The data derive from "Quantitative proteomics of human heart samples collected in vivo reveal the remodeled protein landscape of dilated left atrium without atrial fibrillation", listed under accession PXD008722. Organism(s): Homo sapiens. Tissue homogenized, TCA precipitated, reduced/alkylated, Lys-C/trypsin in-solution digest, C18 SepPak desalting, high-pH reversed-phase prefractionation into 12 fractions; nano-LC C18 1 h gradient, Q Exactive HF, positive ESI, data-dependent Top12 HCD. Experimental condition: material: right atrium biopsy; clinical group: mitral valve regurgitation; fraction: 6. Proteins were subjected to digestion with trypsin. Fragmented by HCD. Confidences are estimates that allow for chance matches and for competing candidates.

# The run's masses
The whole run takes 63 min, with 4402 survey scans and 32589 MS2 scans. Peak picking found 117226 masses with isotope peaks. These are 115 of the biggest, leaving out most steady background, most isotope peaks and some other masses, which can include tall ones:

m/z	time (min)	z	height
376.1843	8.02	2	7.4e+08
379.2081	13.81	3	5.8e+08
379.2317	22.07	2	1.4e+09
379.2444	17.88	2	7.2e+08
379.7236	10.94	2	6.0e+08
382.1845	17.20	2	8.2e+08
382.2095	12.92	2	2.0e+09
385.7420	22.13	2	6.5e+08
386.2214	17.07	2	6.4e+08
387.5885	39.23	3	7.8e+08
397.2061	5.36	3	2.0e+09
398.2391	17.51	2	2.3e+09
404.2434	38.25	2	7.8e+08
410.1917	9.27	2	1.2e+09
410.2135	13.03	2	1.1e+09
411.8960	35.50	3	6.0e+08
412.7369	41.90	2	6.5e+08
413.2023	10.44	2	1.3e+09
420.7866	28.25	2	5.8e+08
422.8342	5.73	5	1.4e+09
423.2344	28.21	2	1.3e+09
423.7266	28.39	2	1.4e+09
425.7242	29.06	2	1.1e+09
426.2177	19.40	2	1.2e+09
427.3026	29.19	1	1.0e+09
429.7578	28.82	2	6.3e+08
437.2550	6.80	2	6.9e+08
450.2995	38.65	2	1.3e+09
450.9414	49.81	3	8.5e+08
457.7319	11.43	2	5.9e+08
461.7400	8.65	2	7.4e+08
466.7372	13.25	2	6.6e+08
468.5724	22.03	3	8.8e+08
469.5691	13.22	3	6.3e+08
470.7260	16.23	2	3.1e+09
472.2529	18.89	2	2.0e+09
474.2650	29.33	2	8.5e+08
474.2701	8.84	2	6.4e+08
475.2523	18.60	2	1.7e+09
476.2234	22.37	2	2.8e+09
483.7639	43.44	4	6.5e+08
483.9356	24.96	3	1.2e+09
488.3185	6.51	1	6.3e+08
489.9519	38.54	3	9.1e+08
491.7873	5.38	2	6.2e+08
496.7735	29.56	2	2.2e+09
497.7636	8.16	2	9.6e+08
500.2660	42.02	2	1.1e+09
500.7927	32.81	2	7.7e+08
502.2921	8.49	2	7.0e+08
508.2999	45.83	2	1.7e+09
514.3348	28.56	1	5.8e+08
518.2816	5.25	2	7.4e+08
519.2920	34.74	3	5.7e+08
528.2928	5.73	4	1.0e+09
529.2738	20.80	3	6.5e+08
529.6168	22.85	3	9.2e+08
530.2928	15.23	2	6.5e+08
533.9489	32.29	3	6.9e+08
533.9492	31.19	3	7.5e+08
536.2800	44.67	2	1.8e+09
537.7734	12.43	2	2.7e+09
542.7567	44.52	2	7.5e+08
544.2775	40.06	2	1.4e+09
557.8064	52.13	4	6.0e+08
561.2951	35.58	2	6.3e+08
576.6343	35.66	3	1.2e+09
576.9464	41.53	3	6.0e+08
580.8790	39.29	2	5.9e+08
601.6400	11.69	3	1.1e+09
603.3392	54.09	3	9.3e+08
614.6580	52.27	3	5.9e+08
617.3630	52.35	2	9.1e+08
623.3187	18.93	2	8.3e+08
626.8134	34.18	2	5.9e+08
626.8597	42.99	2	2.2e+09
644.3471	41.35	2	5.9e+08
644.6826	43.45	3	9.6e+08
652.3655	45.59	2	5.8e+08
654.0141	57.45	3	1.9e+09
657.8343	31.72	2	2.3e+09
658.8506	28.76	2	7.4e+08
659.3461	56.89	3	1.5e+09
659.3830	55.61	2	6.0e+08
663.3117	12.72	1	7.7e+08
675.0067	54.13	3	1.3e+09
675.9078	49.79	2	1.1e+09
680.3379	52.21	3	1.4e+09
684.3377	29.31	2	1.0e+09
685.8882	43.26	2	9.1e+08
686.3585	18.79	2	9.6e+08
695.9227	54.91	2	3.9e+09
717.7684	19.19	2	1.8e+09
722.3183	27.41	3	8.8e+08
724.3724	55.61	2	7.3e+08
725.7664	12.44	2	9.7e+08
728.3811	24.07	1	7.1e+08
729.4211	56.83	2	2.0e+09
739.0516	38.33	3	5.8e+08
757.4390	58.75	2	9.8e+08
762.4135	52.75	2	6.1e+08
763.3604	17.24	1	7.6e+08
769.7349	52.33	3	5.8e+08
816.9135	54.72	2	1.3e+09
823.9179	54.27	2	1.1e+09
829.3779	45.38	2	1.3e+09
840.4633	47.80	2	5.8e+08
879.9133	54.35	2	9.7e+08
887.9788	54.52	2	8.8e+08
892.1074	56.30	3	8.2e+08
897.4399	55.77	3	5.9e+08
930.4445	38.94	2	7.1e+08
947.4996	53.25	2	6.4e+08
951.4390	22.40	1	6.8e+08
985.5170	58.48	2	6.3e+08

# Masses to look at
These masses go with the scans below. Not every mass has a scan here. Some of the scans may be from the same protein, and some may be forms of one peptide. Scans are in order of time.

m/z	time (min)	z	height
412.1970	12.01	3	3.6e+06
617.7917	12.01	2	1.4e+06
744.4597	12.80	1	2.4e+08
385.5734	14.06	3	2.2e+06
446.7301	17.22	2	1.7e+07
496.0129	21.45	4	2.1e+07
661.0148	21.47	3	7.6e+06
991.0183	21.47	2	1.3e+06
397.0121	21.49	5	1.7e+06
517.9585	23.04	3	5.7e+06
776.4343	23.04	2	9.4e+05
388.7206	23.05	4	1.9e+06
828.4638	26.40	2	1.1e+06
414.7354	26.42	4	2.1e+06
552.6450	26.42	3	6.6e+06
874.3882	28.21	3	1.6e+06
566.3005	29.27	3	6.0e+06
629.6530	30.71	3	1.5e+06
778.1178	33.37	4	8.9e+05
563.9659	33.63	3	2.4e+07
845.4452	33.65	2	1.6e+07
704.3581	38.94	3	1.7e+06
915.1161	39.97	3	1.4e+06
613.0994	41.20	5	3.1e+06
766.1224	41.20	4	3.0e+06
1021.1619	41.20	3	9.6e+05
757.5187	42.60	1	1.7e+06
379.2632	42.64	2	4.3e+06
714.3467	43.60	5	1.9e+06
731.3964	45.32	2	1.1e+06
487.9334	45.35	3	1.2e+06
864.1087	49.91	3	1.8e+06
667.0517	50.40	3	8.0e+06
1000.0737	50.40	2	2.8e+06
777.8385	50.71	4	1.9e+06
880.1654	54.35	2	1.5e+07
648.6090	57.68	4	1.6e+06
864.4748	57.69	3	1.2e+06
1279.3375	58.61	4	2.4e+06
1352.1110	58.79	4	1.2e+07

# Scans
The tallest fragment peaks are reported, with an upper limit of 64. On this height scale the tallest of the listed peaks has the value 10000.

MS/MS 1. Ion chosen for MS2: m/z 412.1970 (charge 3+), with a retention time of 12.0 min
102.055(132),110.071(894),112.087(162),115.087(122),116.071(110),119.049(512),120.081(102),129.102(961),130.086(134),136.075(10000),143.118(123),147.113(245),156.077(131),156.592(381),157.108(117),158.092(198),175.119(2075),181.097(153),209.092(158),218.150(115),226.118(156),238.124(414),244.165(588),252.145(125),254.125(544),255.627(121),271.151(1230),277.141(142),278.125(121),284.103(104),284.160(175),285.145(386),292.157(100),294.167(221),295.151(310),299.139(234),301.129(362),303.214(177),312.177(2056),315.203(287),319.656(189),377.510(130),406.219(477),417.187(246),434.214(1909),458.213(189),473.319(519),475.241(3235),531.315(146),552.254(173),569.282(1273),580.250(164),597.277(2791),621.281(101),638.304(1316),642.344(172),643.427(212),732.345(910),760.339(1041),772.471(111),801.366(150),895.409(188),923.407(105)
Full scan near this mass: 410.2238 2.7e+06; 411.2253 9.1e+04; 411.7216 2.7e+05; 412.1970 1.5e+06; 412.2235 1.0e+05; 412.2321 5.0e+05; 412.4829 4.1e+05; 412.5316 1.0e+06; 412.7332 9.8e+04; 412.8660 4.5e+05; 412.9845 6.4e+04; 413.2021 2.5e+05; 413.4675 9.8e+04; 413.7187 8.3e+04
Proposed peptides:
  NRYYYYHR: 99%
From: NADH dehydrogenase [ubiquinone] 1 beta subcomplex subunit 10 (NDUFB10, O96000)
Fragment matches:
175.119  y1
312.177  y2
156.592  y2^2+
475.241  y3
238.124  y3^2+
638.304  y4
319.656  y4^2+
801.366  y5
271.151  b2
434.214  b3
597.277  b4
299.139  b4^2+
760.339  b5
923.407  b6
157.108  y1-H2O
158.092  y1-NH3
294.167  y2-H2O
295.151  y2-NH3
458.213  y3-NH3
621.281  y4-NH3
552.254  y7-NH3^2+
254.125  b2-NH3
417.187  b3-NH3
580.250  b4-NH3
406.219  a3
569.282  a4
732.345  a5
895.409  a6
301.129  int. YH
110.071  immonium H
112.087  immonium R-NH3
136.075  immonium Y

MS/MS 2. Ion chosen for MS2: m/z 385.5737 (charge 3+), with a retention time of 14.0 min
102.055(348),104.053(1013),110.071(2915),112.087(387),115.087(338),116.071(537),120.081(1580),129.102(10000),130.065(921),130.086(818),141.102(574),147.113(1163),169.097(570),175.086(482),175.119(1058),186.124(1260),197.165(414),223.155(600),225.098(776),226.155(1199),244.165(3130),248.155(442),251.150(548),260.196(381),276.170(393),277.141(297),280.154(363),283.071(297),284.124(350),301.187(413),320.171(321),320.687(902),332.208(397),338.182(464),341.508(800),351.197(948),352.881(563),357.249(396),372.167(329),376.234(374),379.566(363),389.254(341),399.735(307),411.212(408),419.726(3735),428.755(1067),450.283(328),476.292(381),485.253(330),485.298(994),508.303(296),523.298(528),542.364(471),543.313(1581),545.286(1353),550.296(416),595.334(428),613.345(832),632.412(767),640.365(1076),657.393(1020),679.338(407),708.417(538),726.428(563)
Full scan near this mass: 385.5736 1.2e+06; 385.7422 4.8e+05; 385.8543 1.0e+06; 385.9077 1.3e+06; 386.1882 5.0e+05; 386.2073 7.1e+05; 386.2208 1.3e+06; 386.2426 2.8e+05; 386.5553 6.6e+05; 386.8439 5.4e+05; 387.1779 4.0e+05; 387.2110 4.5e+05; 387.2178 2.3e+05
Proposed peptides:
  GKISHFKIPK: 99%
From: Medium-chain acyl-CoA ligase ACSF2, mitochondrial (ACSF2, Q96CM8)
Fragment matches:
147.113  y1
244.165  y2
357.249  y3
632.412  y5
428.755  y7^2+
485.298  y8^2+
186.124  b2
523.298  b5
399.735  b7^2+
129.102  y1-H2O
130.086  y1-NH3
226.155  y2-H2O
476.292  y8-H2O^2+
169.097  b2-NH3
141.102  b3-H2O^2+
379.566  precursor-H2O^3+
320.171  int. ISH-H2O
338.182  int. ISH
372.167  int. SHF
389.254  int. FKI
485.253  int. ISHF
110.071  immonium H
120.081  immonium F

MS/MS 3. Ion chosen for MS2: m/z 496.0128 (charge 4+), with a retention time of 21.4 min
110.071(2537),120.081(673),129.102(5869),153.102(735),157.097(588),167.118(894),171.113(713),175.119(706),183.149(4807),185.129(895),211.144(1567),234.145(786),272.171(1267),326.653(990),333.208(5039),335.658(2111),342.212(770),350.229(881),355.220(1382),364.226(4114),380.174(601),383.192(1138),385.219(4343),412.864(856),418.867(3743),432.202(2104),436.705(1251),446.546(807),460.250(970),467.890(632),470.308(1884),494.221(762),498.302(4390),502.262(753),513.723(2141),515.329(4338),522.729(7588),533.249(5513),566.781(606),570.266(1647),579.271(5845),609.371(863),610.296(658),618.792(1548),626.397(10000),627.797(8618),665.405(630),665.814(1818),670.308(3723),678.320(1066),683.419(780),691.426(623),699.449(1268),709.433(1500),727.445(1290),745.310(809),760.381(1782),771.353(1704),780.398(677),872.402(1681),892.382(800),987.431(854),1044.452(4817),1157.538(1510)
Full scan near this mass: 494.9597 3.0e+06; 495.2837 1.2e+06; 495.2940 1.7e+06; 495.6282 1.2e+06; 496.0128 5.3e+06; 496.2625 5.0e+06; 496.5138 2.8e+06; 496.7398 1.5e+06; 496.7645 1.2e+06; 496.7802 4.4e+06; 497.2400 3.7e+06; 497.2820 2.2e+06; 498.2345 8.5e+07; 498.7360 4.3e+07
Proposed peptides:
  RVELKTPLGDTTHTC[Carbamidomethyl]PR: 99%
From: Immunoglobulin heavy constant gamma 3 (IGHG3, P01860)
Fragment matches:
175.119  y1
272.171  y2
432.202  y3
533.249  y4
670.308  y5
335.658  y5^2+
771.353  y6
872.402  y7
436.705  y7^2+
987.431  y8
494.221  y8^2+
1044.452  y9
522.729  y9^2+
1157.538  y10
579.271  y10^2+
627.797  y11^2+
418.867  y11^3+
678.320  y12^2+
385.219  b3
498.302  b4
626.397  b5
727.445  b6
364.226  b6^2+
326.653  y5-H2O^2+
513.723  y9-H2O^2+
570.266  y10-H2O^2+
618.792  y11-H2O^2+
120.081  b2-NH3^2+
609.371  b5-NH3
709.433  b6-H2O
355.220  b6-H2O^2+
470.308  a4
699.449  a6
171.113  int. LG
183.149  int. PL-CO
211.144  int. PL
383.192  int. PLGD
110.071  immonium H

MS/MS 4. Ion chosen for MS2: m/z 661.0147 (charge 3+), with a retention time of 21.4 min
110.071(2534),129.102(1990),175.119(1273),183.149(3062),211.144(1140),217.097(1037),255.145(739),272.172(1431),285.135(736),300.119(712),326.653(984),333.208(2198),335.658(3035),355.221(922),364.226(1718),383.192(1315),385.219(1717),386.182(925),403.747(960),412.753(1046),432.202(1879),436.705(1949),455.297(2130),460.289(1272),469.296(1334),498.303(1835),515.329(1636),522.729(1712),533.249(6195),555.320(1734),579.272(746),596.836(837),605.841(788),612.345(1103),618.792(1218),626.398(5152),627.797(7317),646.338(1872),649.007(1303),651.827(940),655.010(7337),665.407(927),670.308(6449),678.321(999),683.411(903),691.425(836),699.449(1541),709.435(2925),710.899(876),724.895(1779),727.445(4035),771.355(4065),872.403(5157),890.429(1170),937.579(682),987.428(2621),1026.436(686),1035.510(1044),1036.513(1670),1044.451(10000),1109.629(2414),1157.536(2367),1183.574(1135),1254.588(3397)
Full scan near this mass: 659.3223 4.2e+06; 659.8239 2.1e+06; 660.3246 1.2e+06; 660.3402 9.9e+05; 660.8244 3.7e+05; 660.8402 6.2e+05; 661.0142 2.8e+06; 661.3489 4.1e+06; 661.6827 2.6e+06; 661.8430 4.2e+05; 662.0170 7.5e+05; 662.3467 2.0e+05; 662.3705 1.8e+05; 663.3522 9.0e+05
The same neutral mass as scan 3, at another charge and at about the same time. The peaks in common include scan 3's y7^2+, y8, y9, y9^2+, y10, y10^2+, y11^2+ and y12^2+.
Proposed peptides:
  RVELKTPLGDTTHTC[Carbamidomethyl]PR: 99%
From: Immunoglobulin heavy constant gamma 3 (IGHG3, P01860)
Fragment matches:
175.119  y1
272.172  y2
432.202  y3
533.249  y4
670.308  y5
335.658  y5^2+
771.355  y6
386.182  y6^2+
872.403  y7
436.705  y7^2+
987.428  y8
1044.451  y9
522.729  y9^2+
1157.536  y10
579.272  y10^2+
1254.588  y11
627.797  y11^2+
678.321  y12^2+
385.219  b3
498.303  b4
626.398  b5
727.445  b6
364.226  b6^2+
412.753  b7^2+
937.579  b8
469.296  b8^2+
1109.629  b10
555.320  b10^2+
605.841  b11^2+
724.895  b13^2+
255.145  y2-NH3
326.653  y5-H2O^2+
1026.436  y9-H2O
618.792  y11-H2O^2+
709.435  b6-H2O
355.221  b6-H2O^2+
403.747  b7-H2O^2+
460.289  b8-H2O^2+
596.836  b11-H2O^2+
699.449  a6
655.010  precursor-H2O^3+
183.149  int. PL-CO
211.144  int. PL
383.192  int. PLGD
110.071  immonium H

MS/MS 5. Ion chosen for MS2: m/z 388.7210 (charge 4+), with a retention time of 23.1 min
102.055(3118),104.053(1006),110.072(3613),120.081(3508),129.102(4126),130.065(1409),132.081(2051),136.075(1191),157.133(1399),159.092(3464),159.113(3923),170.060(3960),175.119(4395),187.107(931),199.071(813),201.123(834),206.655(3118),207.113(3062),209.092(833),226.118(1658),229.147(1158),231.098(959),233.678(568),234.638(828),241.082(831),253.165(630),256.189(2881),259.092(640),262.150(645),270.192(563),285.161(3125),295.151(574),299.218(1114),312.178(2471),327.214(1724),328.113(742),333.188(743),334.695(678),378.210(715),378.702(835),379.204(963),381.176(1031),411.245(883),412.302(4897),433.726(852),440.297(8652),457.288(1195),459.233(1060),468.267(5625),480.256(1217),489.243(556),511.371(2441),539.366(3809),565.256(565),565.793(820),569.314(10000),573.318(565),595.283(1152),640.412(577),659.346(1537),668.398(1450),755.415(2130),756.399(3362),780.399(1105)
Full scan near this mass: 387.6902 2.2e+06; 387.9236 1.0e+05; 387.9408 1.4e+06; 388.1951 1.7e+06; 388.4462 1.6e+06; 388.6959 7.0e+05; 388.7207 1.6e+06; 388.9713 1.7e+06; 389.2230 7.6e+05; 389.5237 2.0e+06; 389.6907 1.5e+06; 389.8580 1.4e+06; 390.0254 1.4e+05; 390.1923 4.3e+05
Proposed peptides:
  IRGIVEESVTGVHR: 99%
From: S-adenosylhomocysteine hydrolase-like protein 1 (AHCYL1, O43865)
Fragment matches:
175.119  y1
312.178  y2
411.245  y3
468.267  y4
234.638  y4^2+
569.314  y5
285.161  y5^2+
334.695  y6^2+
755.415  y7
378.210  y7^2+
270.192  b2
327.214  b3
440.297  b4
539.366  b5
295.151  y2-NH3
433.726  y8-H2O^2+
253.165  b2-NH3
299.218  a3
412.302  a4
511.371  a5
159.113  int. SV-CO
187.107  int. SV
201.123  int. VT
231.098  int. EE-CO
241.082  int. EE-H2O
259.092  int. EE
102.055  immonium E
110.072  immonium H

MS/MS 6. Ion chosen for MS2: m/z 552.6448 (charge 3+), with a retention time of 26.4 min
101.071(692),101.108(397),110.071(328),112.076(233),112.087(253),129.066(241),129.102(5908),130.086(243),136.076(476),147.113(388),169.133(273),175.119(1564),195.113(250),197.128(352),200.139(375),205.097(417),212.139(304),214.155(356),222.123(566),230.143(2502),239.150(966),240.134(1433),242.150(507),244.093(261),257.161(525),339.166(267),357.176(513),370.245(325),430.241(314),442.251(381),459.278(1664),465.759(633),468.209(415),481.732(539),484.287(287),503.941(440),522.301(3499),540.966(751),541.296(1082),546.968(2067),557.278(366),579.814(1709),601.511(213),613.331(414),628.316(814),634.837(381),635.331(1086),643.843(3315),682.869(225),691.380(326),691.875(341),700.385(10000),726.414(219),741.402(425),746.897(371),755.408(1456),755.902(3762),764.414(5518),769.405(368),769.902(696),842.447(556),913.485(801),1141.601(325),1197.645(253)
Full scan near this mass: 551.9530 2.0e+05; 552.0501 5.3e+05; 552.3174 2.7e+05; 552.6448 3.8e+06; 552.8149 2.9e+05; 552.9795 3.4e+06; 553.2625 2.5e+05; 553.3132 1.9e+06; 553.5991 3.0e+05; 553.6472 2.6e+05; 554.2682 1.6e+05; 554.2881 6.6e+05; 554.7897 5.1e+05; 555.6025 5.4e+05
Proposed peptides:
  KQLQDIATLADQRR: 99%
From: Importin-7 (IPO7, O95373)
Fragment matches:
175.119  y1
459.278  y3
230.143  y3^2+
430.241  y7^2+
465.759  y8^2+
522.301  y9^2+
579.814  y10^2+
643.843  y11^2+
700.385  y12^2+
764.414  y13^2+
257.161  b2
370.245  b3
613.331  b5
726.414  b6
1197.645  b11
741.402  b13^2+
442.251  y3-NH3
557.278  y4-NH3
628.316  y5-NH3
842.447  y7-NH3
913.485  y8-NH3
1141.601  y10-NH3
634.837  y11-H2O^2+
635.331  y11-NH3^2+
691.380  y12-H2O^2+
691.875  y12-NH3^2+
755.408  y13-H2O^2+
755.902  y13-NH3^2+
239.150  b2-H2O
240.134  b2-NH3
101.108  a1
546.968  precursor-NH3^3+
214.155  int. QL-CO
242.150  int. QL
244.093  int. QD
357.176  int. LQD
101.071  immonium Q
112.087  immonium R-NH3

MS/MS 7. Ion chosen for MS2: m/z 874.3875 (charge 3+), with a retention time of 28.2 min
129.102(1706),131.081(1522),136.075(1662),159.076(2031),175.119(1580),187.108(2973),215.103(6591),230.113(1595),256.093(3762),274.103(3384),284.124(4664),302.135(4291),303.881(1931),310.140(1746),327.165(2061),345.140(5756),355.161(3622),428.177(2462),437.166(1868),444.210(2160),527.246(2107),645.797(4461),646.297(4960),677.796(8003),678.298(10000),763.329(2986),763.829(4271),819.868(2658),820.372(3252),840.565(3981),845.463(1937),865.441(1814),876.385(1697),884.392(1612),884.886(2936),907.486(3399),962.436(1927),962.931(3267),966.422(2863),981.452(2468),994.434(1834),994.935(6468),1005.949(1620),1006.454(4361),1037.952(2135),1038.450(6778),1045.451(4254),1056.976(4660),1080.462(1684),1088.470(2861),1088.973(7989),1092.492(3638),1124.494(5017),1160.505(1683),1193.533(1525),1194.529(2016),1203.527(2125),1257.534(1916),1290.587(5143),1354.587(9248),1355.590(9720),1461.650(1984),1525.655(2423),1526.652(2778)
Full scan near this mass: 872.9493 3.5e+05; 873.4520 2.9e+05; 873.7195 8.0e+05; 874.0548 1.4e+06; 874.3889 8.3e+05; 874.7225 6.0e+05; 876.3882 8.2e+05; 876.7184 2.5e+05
Proposed peptides:
  VDSAATSGYEIGNPPDYRGQSC[Carbamidomethyl]M[Oxidation]K as its M+2 isotope: 85%
  VDSAATSGYEIGN[Deamidated]PPDYRGQSC[Carbamidomethyl]M[Oxidation]K as its M+1 isotope: 15%
From: Low molecular weight phosphotyrosine protein phosphatase (ACP1, P24666)
Fragment matches, taking the likeliest candidate:
1045.451  y8
1257.534  y10
1354.587  y11
677.796  y11^2+
1525.655  y13
763.329  y13^2+
819.868  y14^2+
884.392  y15^2+
994.434  y17^2+
1037.952  y18^2+
1088.470  y19^2+
215.103  b2
302.135  b3
444.210  b5
129.102  y1-H2O
981.452  y8-CH4SO
1193.533  y10-CH4SO
1290.587  y11-CH4SO
645.797  y11-CH4SO^2+
1461.650  y13-CH4SO
962.436  y17-CH4SO^2+
1005.949  y18-CH4SO^2+
284.124  b3-H2O
355.161  b4-H2O
527.246  b6-H2O
187.108  a2
230.113  int. SAA
256.093  int. DSA-H2O
274.103  int. DSA
310.140  int. PPD
345.140  int. DSAA
437.166  int. SGYE
136.075  immonium Y
646.297  y11-CH4SO^2+ iso1
678.298  y11^2+ iso1
763.829  y13^2+ iso1
820.372  y14^2+ iso1
884.886  y15^2+ iso1
962.931  y17-CH4SO^2+ iso1
994.935  y17^2+ iso1
1006.454  y18-CH4SO^2+ iso1
1038.450  y18^2+ iso1
1088.973  y19^2+ iso1
1194.529  y10-CH4SO iso1
1355.590  y11 iso1
1526.652  y13 iso1

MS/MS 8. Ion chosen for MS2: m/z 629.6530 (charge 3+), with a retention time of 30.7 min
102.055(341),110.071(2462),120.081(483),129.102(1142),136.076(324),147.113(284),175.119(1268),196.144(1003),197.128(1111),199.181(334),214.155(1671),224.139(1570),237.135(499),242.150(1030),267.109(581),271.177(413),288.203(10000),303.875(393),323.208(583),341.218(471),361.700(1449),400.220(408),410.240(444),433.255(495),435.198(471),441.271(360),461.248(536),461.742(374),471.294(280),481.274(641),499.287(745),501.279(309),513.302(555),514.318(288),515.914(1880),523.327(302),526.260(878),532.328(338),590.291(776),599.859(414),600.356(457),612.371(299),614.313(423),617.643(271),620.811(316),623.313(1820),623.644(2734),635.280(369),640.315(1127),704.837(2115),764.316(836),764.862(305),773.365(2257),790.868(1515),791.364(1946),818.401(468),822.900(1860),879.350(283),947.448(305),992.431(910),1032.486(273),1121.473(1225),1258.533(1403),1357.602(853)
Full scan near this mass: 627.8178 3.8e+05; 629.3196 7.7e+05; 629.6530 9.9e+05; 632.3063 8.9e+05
Proposed peptides: no reliable match

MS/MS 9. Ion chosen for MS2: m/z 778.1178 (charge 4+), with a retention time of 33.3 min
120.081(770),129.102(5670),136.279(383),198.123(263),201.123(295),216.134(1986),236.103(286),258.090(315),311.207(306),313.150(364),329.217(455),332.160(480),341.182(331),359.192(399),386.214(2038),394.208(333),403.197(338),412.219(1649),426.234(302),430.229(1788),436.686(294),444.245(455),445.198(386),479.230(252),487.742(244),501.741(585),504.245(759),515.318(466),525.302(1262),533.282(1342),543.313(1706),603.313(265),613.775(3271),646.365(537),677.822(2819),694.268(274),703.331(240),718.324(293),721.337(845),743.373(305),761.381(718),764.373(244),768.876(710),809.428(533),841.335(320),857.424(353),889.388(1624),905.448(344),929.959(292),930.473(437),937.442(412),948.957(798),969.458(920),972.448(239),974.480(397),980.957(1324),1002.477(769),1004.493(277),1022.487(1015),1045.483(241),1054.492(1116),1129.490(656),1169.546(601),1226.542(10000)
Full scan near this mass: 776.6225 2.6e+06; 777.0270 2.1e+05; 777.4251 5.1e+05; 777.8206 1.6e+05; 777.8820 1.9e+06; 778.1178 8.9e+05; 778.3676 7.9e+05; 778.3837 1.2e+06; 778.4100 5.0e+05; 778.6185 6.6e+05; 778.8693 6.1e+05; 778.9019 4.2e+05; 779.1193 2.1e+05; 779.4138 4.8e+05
Proposed peptides:
  SRW[Dioxidation]QQGNIFSC[Carbamidomethyl]SVM[Oxidation]HEALHNRFTQK: 35%
From: Immunoglobulin heavy constant gamma 3 (IGHG3, P01860), if the peptide is right
Fragment matches:
764.373  y12^2+
857.424  y14^2+
937.442  y15^2+
980.957  y16^2+
1054.492  y17^2+
703.331  y17^3+
718.324  b5
889.388  b7
445.198  b7^2+
1002.477  b8
501.741  b8^2+
129.102  y1-H2O
359.192  y3-NH3
905.448  y15-CH4SO^2+
948.957  y16-CH4SO^2+
972.448  y16-NH3^2+
1022.487  y17-CH4SO^2+
1045.483  y17-H2O^2+
436.686  b7-NH3^2+
974.480  a8
120.081  immonium F

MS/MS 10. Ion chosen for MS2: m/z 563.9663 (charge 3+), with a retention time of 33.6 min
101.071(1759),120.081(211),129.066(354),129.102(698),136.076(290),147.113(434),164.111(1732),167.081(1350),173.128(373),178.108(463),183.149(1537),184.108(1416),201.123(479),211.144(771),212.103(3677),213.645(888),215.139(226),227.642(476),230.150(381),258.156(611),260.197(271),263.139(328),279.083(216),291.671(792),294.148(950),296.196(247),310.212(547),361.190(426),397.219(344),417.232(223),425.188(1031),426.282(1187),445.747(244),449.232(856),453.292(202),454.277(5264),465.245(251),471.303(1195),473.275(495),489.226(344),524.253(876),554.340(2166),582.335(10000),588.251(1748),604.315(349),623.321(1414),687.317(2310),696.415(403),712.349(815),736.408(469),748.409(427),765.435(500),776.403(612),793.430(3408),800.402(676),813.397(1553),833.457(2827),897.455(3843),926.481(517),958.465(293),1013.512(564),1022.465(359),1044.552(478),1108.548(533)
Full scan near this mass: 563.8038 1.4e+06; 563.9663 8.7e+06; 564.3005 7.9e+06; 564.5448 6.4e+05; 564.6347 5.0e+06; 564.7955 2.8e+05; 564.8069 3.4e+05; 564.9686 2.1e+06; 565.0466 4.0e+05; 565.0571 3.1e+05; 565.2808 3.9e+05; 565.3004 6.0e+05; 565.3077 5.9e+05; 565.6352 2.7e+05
Proposed peptides:
  RTPVQPNPIVYMM[Oxidation]K: 95%
From: NADH dehydrogenase [ubiquinone] 1 beta subcomplex subunit 10 (NDUFB10, O96000)
Fragment matches:
147.113  y1
294.148  y2
425.188  y3
588.251  y4
687.317  y5
800.402  y6
897.455  y7
449.232  y7^2+
1108.548  y9
258.156  b2
178.108  b3^2+
454.277  b4
227.642  b4^2+
582.335  b5
291.671  b5^2+
793.430  b7
397.219  b7^2+
445.747  b8^2+
129.102  y1-H2O
230.150  y2-CH4SO
361.190  y3-CH4SO
524.253  y4-CH4SO
623.321  y5-CH4SO
736.408  y6-CH4SO
833.457  y7-CH4SO
417.232  y7-CH4SO^2+
1044.552  y9-CH4SO
776.403  b7-NH3
426.282  a4
554.340  a5
765.435  a7
183.149  int. PI-CO
184.108  int. PN-CO
211.144  int. PI
212.103  int. PN
263.139  int. VY
279.083  int. MM[Oxidation]
310.212  int. PIV
473.275  int. PIVY
604.315  int. PIVYM
101.071  immonium Q
136.076  immonium Y

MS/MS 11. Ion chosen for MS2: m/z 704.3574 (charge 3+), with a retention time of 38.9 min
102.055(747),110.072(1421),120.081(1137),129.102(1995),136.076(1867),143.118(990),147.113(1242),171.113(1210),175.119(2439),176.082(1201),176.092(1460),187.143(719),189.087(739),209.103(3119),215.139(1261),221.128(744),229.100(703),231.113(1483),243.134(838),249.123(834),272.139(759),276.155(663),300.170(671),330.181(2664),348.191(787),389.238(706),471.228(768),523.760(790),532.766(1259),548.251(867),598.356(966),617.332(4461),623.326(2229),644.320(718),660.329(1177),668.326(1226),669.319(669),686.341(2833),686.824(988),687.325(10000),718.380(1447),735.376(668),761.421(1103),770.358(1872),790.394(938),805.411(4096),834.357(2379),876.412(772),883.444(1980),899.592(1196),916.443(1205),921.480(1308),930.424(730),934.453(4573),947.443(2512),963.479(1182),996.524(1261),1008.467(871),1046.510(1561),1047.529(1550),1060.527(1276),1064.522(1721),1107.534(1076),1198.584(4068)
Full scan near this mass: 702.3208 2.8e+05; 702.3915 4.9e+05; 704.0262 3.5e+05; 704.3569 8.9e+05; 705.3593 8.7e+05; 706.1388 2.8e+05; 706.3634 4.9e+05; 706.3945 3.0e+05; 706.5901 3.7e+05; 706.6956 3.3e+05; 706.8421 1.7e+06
Proposed peptides:
  VAGKEIYSDTLESTPMLEK: 99%
From: Inositol polyphosphate-5-phosphatase A (INPP5A, Q14642)
Fragment matches:
147.113  y1
276.155  y2
389.238  y3
617.332  y5
718.380  y6
805.411  y7
934.453  y8
1047.529  y9
171.113  b2
598.356  b6
761.421  b7
963.479  b9
1064.522  b10
532.766  b10^2+
129.102  y1-H2O
916.443  y8-H2O
1046.510  b10-H2O
523.760  b10-H2O^2+
143.118  a2
471.228  int. PMLE
102.055  immonium E
136.076  immonium Y

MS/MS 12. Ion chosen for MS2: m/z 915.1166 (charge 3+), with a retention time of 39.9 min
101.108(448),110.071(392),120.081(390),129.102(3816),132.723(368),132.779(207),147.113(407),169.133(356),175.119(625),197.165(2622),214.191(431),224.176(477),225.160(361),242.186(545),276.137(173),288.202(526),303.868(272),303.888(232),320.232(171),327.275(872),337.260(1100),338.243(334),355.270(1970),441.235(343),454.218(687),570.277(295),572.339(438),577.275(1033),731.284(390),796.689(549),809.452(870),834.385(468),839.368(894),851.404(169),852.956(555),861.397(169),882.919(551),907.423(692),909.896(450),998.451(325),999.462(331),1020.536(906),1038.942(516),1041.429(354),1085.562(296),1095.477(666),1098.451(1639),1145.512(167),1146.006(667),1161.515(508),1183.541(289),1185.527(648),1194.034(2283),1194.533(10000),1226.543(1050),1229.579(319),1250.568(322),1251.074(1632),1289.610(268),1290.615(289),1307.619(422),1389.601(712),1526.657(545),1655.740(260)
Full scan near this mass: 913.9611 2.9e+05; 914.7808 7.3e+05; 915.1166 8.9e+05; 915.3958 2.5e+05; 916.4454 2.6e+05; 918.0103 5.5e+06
Proposed peptides:
  KIIPTLEEYQ[Deamidated]HYKGSDFDC[Carbamidomethyl]ELR as its M+1 isotope: 50%
  KIIPTLEEYQHYKGSDFDC[Carbamidomethyl]ELR as its M+2 isotope: 35%
From: a variant or close relative of Heterogeneous nuclear ribonucleoprotein K (HNRNPK, P61978)
Fragment matches, taking the likeliest candidate:
175.119  y1
288.202  y2
577.275  y4
839.368  y6
1041.429  y8
1098.451  y9
1226.543  y10
1389.601  y11
1526.657  y12
1655.740  y13
909.896  y14^2+
1038.942  y16^2+
1095.477  y17^2+
1146.006  y18^2+
1194.533  y19^2+
796.689  y19^3+
1251.074  y20^2+
834.385  y20^3+
1307.619  y21^2+
242.186  b2
355.270  b3
1185.527  y19-H2O^2+
224.176  b2-H2O
225.160  b2-NH3
337.260  b3-H2O
338.243  b3-NH3
169.133  b3-H2O^2+
101.108  a1
214.191  a2
327.275  a3
441.235  int. PTLE
570.277  int. PTLEE
110.071  immonium H
120.081  immonium F

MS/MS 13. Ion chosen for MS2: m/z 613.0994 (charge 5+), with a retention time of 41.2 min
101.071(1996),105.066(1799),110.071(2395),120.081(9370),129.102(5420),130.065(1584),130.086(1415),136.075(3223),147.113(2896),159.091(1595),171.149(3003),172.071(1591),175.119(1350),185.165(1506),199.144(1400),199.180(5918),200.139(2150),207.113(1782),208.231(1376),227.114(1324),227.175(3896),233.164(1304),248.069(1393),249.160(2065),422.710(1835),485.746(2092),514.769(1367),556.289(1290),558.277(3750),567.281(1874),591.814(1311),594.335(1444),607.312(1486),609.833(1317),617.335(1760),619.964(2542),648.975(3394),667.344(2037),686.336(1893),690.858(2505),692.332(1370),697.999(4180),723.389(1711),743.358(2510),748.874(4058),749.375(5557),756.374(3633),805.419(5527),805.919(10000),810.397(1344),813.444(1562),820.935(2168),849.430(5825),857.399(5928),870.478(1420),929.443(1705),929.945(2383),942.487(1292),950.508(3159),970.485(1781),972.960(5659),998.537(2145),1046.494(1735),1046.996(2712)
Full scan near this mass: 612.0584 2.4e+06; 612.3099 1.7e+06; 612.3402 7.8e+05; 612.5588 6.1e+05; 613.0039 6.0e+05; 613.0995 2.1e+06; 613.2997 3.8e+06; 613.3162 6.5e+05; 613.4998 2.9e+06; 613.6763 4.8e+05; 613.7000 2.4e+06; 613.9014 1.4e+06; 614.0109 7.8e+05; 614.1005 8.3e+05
Proposed peptides:
  SRWQQGNIFSC[Carbamidomethyl]SVMHEALHNRFTQK: 99%
From: Immunoglobulin heavy constant gamma 3 (IGHG3, P01860)
Fragment matches:
147.113  y1
690.858  y11^2+
756.374  y12^2+
805.919  y13^2+
849.430  y14^2+
929.443  y15^2+
619.964  y15^3+
972.960  y16^2+
648.975  y16^3+
1046.494  y17^2+
697.999  y17^3+
558.277  b4
686.336  b5
743.358  b6
857.399  b7
970.485  b8
485.746  b8^2+
129.102  y1-H2O
130.086  y1-NH3
227.114  b2-NH3
942.487  a8
172.071  int. GN
248.069  int. SC[Carbamidomethyl]
101.071  immonium Q
110.071  immonium H
120.081  immonium F
159.091  immonium W
929.945  y15^2+ iso1
1046.996  y17^2+ iso1

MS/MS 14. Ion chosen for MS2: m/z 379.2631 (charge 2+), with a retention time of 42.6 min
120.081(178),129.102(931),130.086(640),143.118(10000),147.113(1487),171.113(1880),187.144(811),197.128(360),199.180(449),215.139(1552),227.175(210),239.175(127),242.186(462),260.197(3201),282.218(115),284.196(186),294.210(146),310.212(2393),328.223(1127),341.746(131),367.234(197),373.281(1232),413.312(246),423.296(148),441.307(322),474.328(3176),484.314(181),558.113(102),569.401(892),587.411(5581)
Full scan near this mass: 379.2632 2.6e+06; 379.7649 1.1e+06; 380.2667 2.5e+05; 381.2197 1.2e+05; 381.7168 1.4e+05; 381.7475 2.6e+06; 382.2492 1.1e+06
Proposed peptides:
  GLLTILK: 90%
From: ADP-ribosylation factor-like protein 2 (ARL2, P36404) (or a close relative)
Fragment matches:
147.113  y1
260.197  y2
373.281  y3
474.328  y4
587.411  y5
294.210  y5^2+
171.113  b2
284.196  b3
129.102  y1-H2O
130.086  y1-NH3
242.186  y2-H2O
569.401  y5-H2O
341.746  y6-H2O^2+
367.234  b4-H2O
143.118  a2
187.144  int. LT-CO
197.128  int. LT-H2O
199.180  int. LL-CO
215.139  int. LT
227.175  int. LL
310.212  int. LLT-H2O
328.223  int. LLT
441.307  int. LLTI

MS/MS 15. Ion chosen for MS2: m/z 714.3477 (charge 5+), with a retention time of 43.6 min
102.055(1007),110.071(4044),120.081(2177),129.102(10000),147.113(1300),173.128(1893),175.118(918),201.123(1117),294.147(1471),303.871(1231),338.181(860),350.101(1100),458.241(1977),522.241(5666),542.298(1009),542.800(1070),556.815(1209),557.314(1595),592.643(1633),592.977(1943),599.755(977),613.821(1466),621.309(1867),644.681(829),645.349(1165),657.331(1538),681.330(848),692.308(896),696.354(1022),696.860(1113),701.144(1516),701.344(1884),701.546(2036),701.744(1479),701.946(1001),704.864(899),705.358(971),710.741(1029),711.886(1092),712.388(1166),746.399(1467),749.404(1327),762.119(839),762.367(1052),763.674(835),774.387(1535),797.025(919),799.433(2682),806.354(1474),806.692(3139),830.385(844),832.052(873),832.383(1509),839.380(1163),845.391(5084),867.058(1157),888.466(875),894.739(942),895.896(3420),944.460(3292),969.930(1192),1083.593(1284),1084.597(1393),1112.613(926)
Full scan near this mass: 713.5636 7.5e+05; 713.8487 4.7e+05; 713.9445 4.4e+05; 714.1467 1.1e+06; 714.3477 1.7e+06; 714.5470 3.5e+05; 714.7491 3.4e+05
Proposed peptides:
  WERPFEVKDTEEEDFHVDQVTTVKVPMM[Oxidation]K as its M+2 isotope: 85%
  WERPFEVKDTEEEDFHVDQVTTVKVPM[Oxidation]MK as its M+2 isotope: 10%
From: Alpha-1-antitrypsin (SERPINA1, P01009)
Fragment matches, taking the likeliest candidate:
147.113  y1
294.147  y2
522.241  y4
621.309  y5
749.404  y6
696.860  y12^2+
746.399  y13^2+
888.466  y15^2+
592.643  y15^3+
832.052  y21^3+
845.391  b6
944.460  b7
895.896  b14^2+
692.308  b16^3+
763.674  b18^3+
806.354  b19^3+
839.380  b20^3+
129.102  y1-H2O
458.241  y4-CH4SO
557.314  y5-CH4SO
701.144  precursor-CH4SO^5+
102.055  immonium E
110.071  immonium H
120.081  immonium F
592.977  y15^3+ iso1
701.344  precursor-CH4SO^5+ iso1
701.546  precursor-CH4SO^5+ iso2
701.744  precursor-CH4SO^5+ iso3
806.692  b19^3+ iso1
832.383  y21^3+ iso1

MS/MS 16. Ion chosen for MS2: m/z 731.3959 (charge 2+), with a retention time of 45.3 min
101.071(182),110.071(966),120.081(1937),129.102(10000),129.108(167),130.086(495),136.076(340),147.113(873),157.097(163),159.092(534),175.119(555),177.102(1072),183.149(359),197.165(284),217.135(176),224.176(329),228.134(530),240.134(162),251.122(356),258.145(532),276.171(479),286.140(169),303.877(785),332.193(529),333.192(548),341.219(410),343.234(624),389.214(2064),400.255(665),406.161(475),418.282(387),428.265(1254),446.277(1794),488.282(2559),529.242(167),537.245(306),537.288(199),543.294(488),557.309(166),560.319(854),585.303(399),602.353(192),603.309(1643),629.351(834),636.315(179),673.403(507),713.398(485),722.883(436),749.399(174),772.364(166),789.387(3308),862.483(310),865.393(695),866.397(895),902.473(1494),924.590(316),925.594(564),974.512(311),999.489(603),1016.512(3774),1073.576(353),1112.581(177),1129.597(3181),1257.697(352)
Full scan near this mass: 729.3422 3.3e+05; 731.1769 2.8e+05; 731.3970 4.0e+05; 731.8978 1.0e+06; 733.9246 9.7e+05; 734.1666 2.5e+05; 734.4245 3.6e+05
Proposed peptides:
  GFKLNIWDVGGQK: 99%
From: ADP-ribosylation factor-like protein 2 (ARL2, P36404)
Fragment matches:
147.113  y1
332.193  y3
389.214  y4
488.282  y5
603.309  y6
789.387  y7
902.473  y8
1016.512  y9
1129.597  y10
1257.697  y11
629.351  y11^2+
333.192  b3
446.277  b4
560.319  b5
673.403  b6
974.512  b8
1073.576  b9
537.288  b9^2+
129.102  y1-H2O
130.086  y1-NH3
258.145  y2-NH3
585.303  y6-H2O
772.364  y7-NH3
999.489  y9-NH3
428.265  b4-H2O
543.294  b5-NH3
1112.581  b10-H2O
177.102  a2
418.282  a4
722.883  precursor-NH3^2+
157.097  int. VG
228.134  int. LN
276.171  int. FK
341.219  int. LNI
529.242  int. NIWD
101.071  immonium Q
120.081  immonium F
159.092  immonium W

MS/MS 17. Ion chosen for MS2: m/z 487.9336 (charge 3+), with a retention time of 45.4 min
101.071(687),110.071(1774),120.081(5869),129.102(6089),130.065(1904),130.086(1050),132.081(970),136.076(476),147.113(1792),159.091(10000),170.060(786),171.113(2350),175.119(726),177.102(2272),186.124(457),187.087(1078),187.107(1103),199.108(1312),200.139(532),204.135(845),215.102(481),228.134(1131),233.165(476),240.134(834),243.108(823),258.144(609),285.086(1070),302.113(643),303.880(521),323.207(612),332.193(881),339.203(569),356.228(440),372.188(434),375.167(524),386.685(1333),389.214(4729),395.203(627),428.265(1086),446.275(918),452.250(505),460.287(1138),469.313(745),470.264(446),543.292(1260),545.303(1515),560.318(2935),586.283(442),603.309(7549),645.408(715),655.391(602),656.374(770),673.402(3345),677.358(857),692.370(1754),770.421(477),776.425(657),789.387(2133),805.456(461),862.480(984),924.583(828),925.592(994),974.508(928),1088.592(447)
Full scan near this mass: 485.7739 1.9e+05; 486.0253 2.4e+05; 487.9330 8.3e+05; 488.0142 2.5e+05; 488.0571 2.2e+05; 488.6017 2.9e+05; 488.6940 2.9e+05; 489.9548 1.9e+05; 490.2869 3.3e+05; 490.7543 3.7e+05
Same neutral mass as scan 16, at another charge and at about the same time. The peaks in common include that scan's b5, b6, b8, y1, y3, y4, y6 and y7.
Proposed peptides:
  GFKLNIWDVGGQK: 99%
From: ADP-ribosylation factor-like protein 2 (ARL2, P36404)
Fragment matches:
147.113  y1
332.193  y3
389.214  y4
603.309  y6
789.387  y7
446.275  b4
560.318  b5
673.402  b6
974.508  b8
129.102  y1-H2O
130.086  y1-NH3
258.144  y2-NH3
372.188  y4-NH3
586.283  y6-NH3
386.685  y7-NH3^2+
187.087  b2-H2O
428.265  b4-H2O
543.292  b5-NH3
655.391  b6-H2O
656.374  b6-NH3
177.102  a2
645.408  a6
187.107  int. DV-CO
200.139  int. LN-CO
215.102  int. DV
228.134  int. LN
243.108  int. GGQ
302.113  int. WD
356.228  int. KLN
469.313  int. KLNI
101.071  immonium Q
120.081  immonium F
159.091  immonium W

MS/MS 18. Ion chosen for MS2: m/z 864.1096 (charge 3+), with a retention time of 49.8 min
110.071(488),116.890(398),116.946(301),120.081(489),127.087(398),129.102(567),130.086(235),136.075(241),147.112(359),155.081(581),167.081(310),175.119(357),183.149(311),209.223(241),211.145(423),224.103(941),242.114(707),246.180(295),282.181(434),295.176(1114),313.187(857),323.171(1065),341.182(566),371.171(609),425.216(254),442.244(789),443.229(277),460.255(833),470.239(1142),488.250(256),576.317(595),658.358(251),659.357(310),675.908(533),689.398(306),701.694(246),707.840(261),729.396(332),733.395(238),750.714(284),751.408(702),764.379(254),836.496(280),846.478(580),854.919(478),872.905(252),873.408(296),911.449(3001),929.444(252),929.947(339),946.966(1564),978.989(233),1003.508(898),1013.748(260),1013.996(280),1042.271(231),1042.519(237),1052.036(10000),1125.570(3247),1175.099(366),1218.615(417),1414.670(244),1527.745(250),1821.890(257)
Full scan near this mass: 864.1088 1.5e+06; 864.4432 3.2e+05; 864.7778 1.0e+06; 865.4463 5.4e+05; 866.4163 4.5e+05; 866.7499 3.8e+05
Proposed peptides:
  GPSVFPLAPC[Carbamidomethyl]SRSTSGGTAALGC[Carbamidomethyl]LVK: 90%
From: Immunoglobulin heavy constant gamma 3 (IGHG3, P01860)
Fragment matches:
147.112  y1
246.180  y2
576.317  y5
689.398  y6
1821.890  y18
911.449  y18^2+
946.966  y19^2+
1003.508  y20^2+
1052.036  y21^2+
1125.570  y22^2+
1175.099  y23^2+
1218.615  y24^2+
155.081  b2
242.114  b3
341.182  b4
488.250  b5
129.102  y1-H2O
130.086  y1-NH3
224.103  b3-H2O
323.171  b4-H2O
470.239  b5-H2O
751.408  b8-H2O
127.087  a2
313.187  a4
460.255  a5
183.149  int. PL-CO
211.145  int. PL
282.181  int. PLA
120.081  immonium F

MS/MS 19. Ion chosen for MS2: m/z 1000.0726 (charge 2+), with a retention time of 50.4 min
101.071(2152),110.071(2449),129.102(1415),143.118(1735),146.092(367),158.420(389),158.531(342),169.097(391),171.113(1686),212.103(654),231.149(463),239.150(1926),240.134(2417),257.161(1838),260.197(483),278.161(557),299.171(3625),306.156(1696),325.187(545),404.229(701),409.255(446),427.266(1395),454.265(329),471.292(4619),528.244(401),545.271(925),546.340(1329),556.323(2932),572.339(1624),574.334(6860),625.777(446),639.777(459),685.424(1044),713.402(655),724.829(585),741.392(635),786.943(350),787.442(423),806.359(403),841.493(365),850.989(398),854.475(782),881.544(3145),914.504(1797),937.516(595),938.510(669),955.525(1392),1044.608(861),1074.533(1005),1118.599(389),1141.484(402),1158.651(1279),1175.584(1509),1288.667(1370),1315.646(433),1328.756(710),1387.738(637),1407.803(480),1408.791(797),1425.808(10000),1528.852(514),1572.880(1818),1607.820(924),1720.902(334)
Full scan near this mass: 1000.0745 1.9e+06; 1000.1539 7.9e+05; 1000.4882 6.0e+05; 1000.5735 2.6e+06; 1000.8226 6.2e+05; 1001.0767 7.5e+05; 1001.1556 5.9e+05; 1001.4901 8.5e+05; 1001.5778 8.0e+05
Proposed peptides:
  GIQKFPGINYPVLTPNLK: 99%
From: Hydroxymethylglutaryl-CoA lyase, mitochondrial (HMGCL, P35914)
Fragment matches:
260.197  y2
471.292  y4
572.339  y5
685.424  y6
881.544  y8
1044.608  y9
1158.651  y10
1328.756  y12
1425.808  y13
713.402  y13^2+
1572.880  y14
786.943  y14^2+
850.989  y15^2+
171.113  b2
299.171  b3
427.266  b4
574.334  b5
841.493  b8
1118.599  b10
1528.852  b14
129.102  y1-H2O
454.265  y4-NH3
1407.803  y13-H2O
1408.791  y13-NH3
409.255  b4-H2O
556.323  b5-H2O
937.516  b9-H2O
938.510  b9-NH3
143.118  a2
546.340  a5
212.103  int. PN
257.161  int. QK
325.187  int. PNL
404.229  int. QKF
545.271  int. PGINY
101.071  immonium Q
787.442  y14^2+ iso1

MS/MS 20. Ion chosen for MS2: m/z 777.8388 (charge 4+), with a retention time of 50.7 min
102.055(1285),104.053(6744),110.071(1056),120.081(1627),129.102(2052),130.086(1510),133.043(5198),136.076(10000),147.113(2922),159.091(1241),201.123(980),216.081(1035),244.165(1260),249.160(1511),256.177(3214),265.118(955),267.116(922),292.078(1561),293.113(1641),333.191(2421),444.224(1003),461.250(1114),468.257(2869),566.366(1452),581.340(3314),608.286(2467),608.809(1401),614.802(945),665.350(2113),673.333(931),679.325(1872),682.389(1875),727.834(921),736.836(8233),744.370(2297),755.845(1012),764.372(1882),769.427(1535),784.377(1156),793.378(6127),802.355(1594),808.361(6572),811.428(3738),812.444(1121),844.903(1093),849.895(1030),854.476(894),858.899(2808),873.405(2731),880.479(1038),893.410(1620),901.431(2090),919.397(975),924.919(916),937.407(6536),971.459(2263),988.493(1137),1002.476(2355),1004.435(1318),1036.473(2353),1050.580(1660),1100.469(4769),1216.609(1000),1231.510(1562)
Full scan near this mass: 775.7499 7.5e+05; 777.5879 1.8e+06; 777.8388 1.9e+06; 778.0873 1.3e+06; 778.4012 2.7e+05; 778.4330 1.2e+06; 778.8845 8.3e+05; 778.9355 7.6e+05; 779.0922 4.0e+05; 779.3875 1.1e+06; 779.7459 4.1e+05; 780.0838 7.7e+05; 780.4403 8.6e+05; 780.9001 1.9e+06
Proposed peptides:
  RVPDITEC[Carbamidomethyl]KEEDIMC[Carbamidomethyl]MYEAEM[Oxidation]QWK as its M+1 isotope: 99%
From: NADH dehydrogenase [ubiquinone] 1 beta subcomplex subunit 10 (NDUFB10, O96000)
Fragment matches:
147.113  y1
333.191  y2
461.250  y3
608.286  y4
808.361  y6
937.407  y7
1100.469  y8
1231.510  y9
256.177  b2
468.257  b4
581.340  b5
682.389  b6
811.428  b7
971.459  b8
614.802  b10^2+
679.325  b11^2+
736.836  b12^2+
793.378  b13^2+
858.899  b14^2+
1004.435  b16^2+
129.102  y1-H2O
130.086  y1-NH3
444.224  y3-NH3
673.333  y5-CH4SO
744.370  y6-CH4SO
873.405  y7-CH4SO
919.397  y7-H2O
1036.473  y8-CH4SO
120.081  b2-NH3^2+
727.834  b12-H2O^2+
784.377  b13-H2O^2+
849.895  b14-H2O^2+
265.118  int. YE-CO
292.078  int. MC[Carbamidomethyl]
293.113  int. YE
102.055  immonium E
104.053  immonium M
133.043  immonium C(cam)
136.076  immonium Y
159.091  immonium W

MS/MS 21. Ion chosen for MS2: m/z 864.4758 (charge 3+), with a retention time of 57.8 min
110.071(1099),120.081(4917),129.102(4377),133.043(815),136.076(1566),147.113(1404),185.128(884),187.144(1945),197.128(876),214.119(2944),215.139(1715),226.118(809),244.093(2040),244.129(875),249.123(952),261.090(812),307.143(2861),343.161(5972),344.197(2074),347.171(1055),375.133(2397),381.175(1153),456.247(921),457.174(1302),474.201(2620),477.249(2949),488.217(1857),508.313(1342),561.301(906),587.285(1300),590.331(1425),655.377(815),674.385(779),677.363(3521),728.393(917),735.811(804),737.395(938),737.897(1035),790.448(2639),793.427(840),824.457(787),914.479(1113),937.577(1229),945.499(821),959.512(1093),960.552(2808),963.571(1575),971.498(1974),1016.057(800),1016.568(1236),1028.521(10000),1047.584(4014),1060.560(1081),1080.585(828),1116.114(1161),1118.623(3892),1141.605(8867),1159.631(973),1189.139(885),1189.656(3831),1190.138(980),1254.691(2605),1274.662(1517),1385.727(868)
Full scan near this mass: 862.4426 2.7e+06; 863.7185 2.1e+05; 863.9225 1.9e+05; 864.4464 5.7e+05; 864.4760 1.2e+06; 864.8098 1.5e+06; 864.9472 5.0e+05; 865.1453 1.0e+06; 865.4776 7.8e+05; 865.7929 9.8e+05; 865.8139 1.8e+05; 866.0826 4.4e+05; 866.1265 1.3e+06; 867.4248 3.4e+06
Proposed peptides:
  LTFAQLKEEVDKAASGLLSIGLC[Carbamidomethyl]K: 99%
From: Medium-chain acyl-CoA ligase ACSF2, mitochondrial (ACSF2, Q96CM8)
Fragment matches:
147.113  y1
307.143  y2
477.249  y4
590.331  y5
677.363  y6
790.448  y7
960.552  y9
1047.584  y10
1118.623  y11
1189.656  y12
959.512  y18^2+
1016.057  y19^2+
1189.139  y22^2+
215.139  b2
561.301  b5
674.385  b6
1060.560  b9
1159.631  b10
1274.662  b11
737.395  b13^2+
129.102  y1-H2O
197.128  b2-H2O
344.197  b3-H2O
1385.727  b12-NH3
728.393  b13-H2O^2+
187.144  a2
244.129  int. DK
249.123  int. TF
347.171  int. FAQ
120.081  immonium F
133.043  immonium C(cam)
737.897  b13^2+ iso1
1016.568  y19^2+ iso1

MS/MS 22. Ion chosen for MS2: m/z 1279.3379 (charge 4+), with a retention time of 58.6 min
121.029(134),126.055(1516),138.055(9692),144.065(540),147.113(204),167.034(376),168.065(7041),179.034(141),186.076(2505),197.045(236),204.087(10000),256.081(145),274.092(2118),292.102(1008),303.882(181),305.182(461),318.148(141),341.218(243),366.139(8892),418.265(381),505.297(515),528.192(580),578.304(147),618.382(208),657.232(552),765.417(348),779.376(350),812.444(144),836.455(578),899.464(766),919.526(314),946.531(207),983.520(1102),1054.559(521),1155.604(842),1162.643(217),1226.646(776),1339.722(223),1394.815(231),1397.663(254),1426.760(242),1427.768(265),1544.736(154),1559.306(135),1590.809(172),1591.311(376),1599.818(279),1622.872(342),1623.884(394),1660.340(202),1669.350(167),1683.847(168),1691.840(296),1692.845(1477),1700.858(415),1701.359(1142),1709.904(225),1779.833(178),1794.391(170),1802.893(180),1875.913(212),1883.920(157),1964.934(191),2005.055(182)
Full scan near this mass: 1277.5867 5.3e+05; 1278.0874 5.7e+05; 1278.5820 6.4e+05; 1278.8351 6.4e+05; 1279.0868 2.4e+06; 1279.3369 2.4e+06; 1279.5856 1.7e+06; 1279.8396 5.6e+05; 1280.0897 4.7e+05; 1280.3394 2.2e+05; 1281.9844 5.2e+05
Proposed peptides: no peptide assigned

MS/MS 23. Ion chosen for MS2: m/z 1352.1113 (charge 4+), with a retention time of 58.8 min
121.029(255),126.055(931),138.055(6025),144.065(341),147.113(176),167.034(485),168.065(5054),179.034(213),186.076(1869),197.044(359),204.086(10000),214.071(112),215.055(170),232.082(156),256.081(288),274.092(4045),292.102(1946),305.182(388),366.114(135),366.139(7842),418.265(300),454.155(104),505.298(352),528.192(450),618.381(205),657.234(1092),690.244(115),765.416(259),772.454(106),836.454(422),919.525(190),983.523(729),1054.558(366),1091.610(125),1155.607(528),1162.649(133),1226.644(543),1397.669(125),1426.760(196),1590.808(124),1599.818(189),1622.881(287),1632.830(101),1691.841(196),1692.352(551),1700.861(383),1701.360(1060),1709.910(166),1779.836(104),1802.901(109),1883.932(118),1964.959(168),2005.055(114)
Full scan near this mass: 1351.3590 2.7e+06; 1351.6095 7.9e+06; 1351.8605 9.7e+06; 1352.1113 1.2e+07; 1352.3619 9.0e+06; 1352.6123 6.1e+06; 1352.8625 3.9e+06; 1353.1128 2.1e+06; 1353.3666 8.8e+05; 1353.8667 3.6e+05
Proposed peptides: unidentified

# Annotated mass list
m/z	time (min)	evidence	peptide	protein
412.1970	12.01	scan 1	NRYYYYHR	NDUFB10
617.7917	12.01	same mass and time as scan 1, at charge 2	NRYYYYHR	NDUFB10
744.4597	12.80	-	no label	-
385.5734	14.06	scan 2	GKISHFKIPK	ACSF2
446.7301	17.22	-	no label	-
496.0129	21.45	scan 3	RVELKTPLGDTTHTC[Carbamidomethyl]PR	IGHG3
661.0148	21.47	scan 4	RVELKTPLGDTTHTC[Carbamidomethyl]PR	IGHG3
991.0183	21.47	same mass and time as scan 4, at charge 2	RVELKTPLGDTTHTC[Carbamidomethyl]PR	IGHG3
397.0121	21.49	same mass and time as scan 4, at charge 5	RVELKTPLGDTTHTC[Carbamidomethyl]PR	IGHG3
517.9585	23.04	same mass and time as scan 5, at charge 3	IRGIVEESVTGVHR	AHCYL1
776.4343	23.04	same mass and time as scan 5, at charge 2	IRGIVEESVTGVHR	AHCYL1
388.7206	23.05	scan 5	IRGIVEESVTGVHR	AHCYL1
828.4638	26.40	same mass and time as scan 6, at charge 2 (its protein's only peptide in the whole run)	KQLQDIATLADQRR	IPO7 (rests on one peptide)
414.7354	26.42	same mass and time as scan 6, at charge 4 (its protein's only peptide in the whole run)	KQLQDIATLADQRR	IPO7 (rests on one peptide)
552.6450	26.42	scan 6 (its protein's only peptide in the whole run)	KQLQDIATLADQRR	IPO7 (rests on one peptide)
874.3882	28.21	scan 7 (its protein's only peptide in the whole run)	VDSAATSGYEIGNPPDYRGQSC[Carbamidomethyl]M[Oxidation]K as its M+2 isotope	ACP1 (rests on one peptide)
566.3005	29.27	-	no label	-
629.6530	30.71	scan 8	no label	-
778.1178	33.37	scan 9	SRW[Dioxidation]QQGNIFSC[Carbamidomethyl]SVM[Oxidation]HEALHNRFTQK (only a guess)	IGHG3, if the peptide is right
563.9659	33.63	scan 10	RTPVQPNPIVYMM[Oxidation]K	NDUFB10
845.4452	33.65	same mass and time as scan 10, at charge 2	RTPVQPNPIVYMM[Oxidation]K	NDUFB10
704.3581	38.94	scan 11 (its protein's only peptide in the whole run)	VAGKEIYSDTLESTPMLEK	INPP5A (rests on one peptide)
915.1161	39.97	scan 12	KIIPTLEEYQ[Deamidated]HYKGSDFDC[Carbamidomethyl]ELR as its M+1 isotope (uncertain)	a variant or close relative of HNRNPK
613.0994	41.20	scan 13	SRWQQGNIFSC[Carbamidomethyl]SVMHEALHNRFTQK	IGHG3
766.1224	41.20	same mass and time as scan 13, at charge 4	SRWQQGNIFSC[Carbamidomethyl]SVMHEALHNRFTQK	IGHG3
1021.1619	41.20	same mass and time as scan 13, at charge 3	SRWQQGNIFSC[Carbamidomethyl]SVMHEALHNRFTQK	IGHG3
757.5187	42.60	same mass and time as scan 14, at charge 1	GLLTILK	ARL2 (or a close relative)
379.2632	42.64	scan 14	GLLTILK	ARL2 (or a close relative)
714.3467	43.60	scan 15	WERPFEVKDTEEEDFHVDQVTTVKVPMM[Oxidation]K as its M+2 isotope (site uncertain)	SERPINA1
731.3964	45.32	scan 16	GFKLNIWDVGGQK	ARL2
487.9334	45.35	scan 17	GFKLNIWDVGGQK	ARL2
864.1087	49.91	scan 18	GPSVFPLAPC[Carbamidomethyl]SRSTSGGTAALGC[Carbamidomethyl]LVK	IGHG3
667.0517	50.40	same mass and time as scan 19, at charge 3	GIQKFPGINYPVLTPNLK	HMGCL
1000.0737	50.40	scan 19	GIQKFPGINYPVLTPNLK	HMGCL
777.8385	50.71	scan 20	RVPDITEC[Carbamidomethyl]KEEDIMC[Carbamidomethyl]MYEAEM[Oxidation]QWK as its M+1 isotope	NDUFB10
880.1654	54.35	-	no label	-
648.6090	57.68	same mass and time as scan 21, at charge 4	LTFAQLKEEVDKAASGLLSIGLC[Carbamidomethyl]K	ACSF2
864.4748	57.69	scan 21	LTFAQLKEEVDKAASGLLSIGLC[Carbamidomethyl]K	ACSF2
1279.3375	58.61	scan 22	no label	-
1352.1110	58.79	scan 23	no label	-

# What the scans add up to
- Scans 1, 10 and 20: 3 peptides of NADH dehydrogenase [ubiquinone] 1 beta subcomplex subunit 10 (NDUFB10, O96000). These scans cover residues 16-29, 53-60 and 64-87 of its 172 residues.
- Scans 2 and 21: 2 peptides of Medium-chain acyl-CoA ligase ACSF2, mitochondrial (ACSF2, Q96CM8). These scans cover residues 100-123 and 575-584 of its 615 residues.
- Scans 3, 4, 13 and 18: 3 peptides of Immunoglobulin heavy constant gamma 3 (IGHG3, P01860). These scans cover residues 5-30, 97-113 and 345-369 of its 446 residues. Scan 9 may belong here too.
- Scans 14, 16 and 17: 2 peptides of ADP-ribosylation factor-like protein 2 (ARL2, P36404). These scans cover residues 2-8 and 59-71 of its 184 residues. 1 of the peptides could also come from a close relative.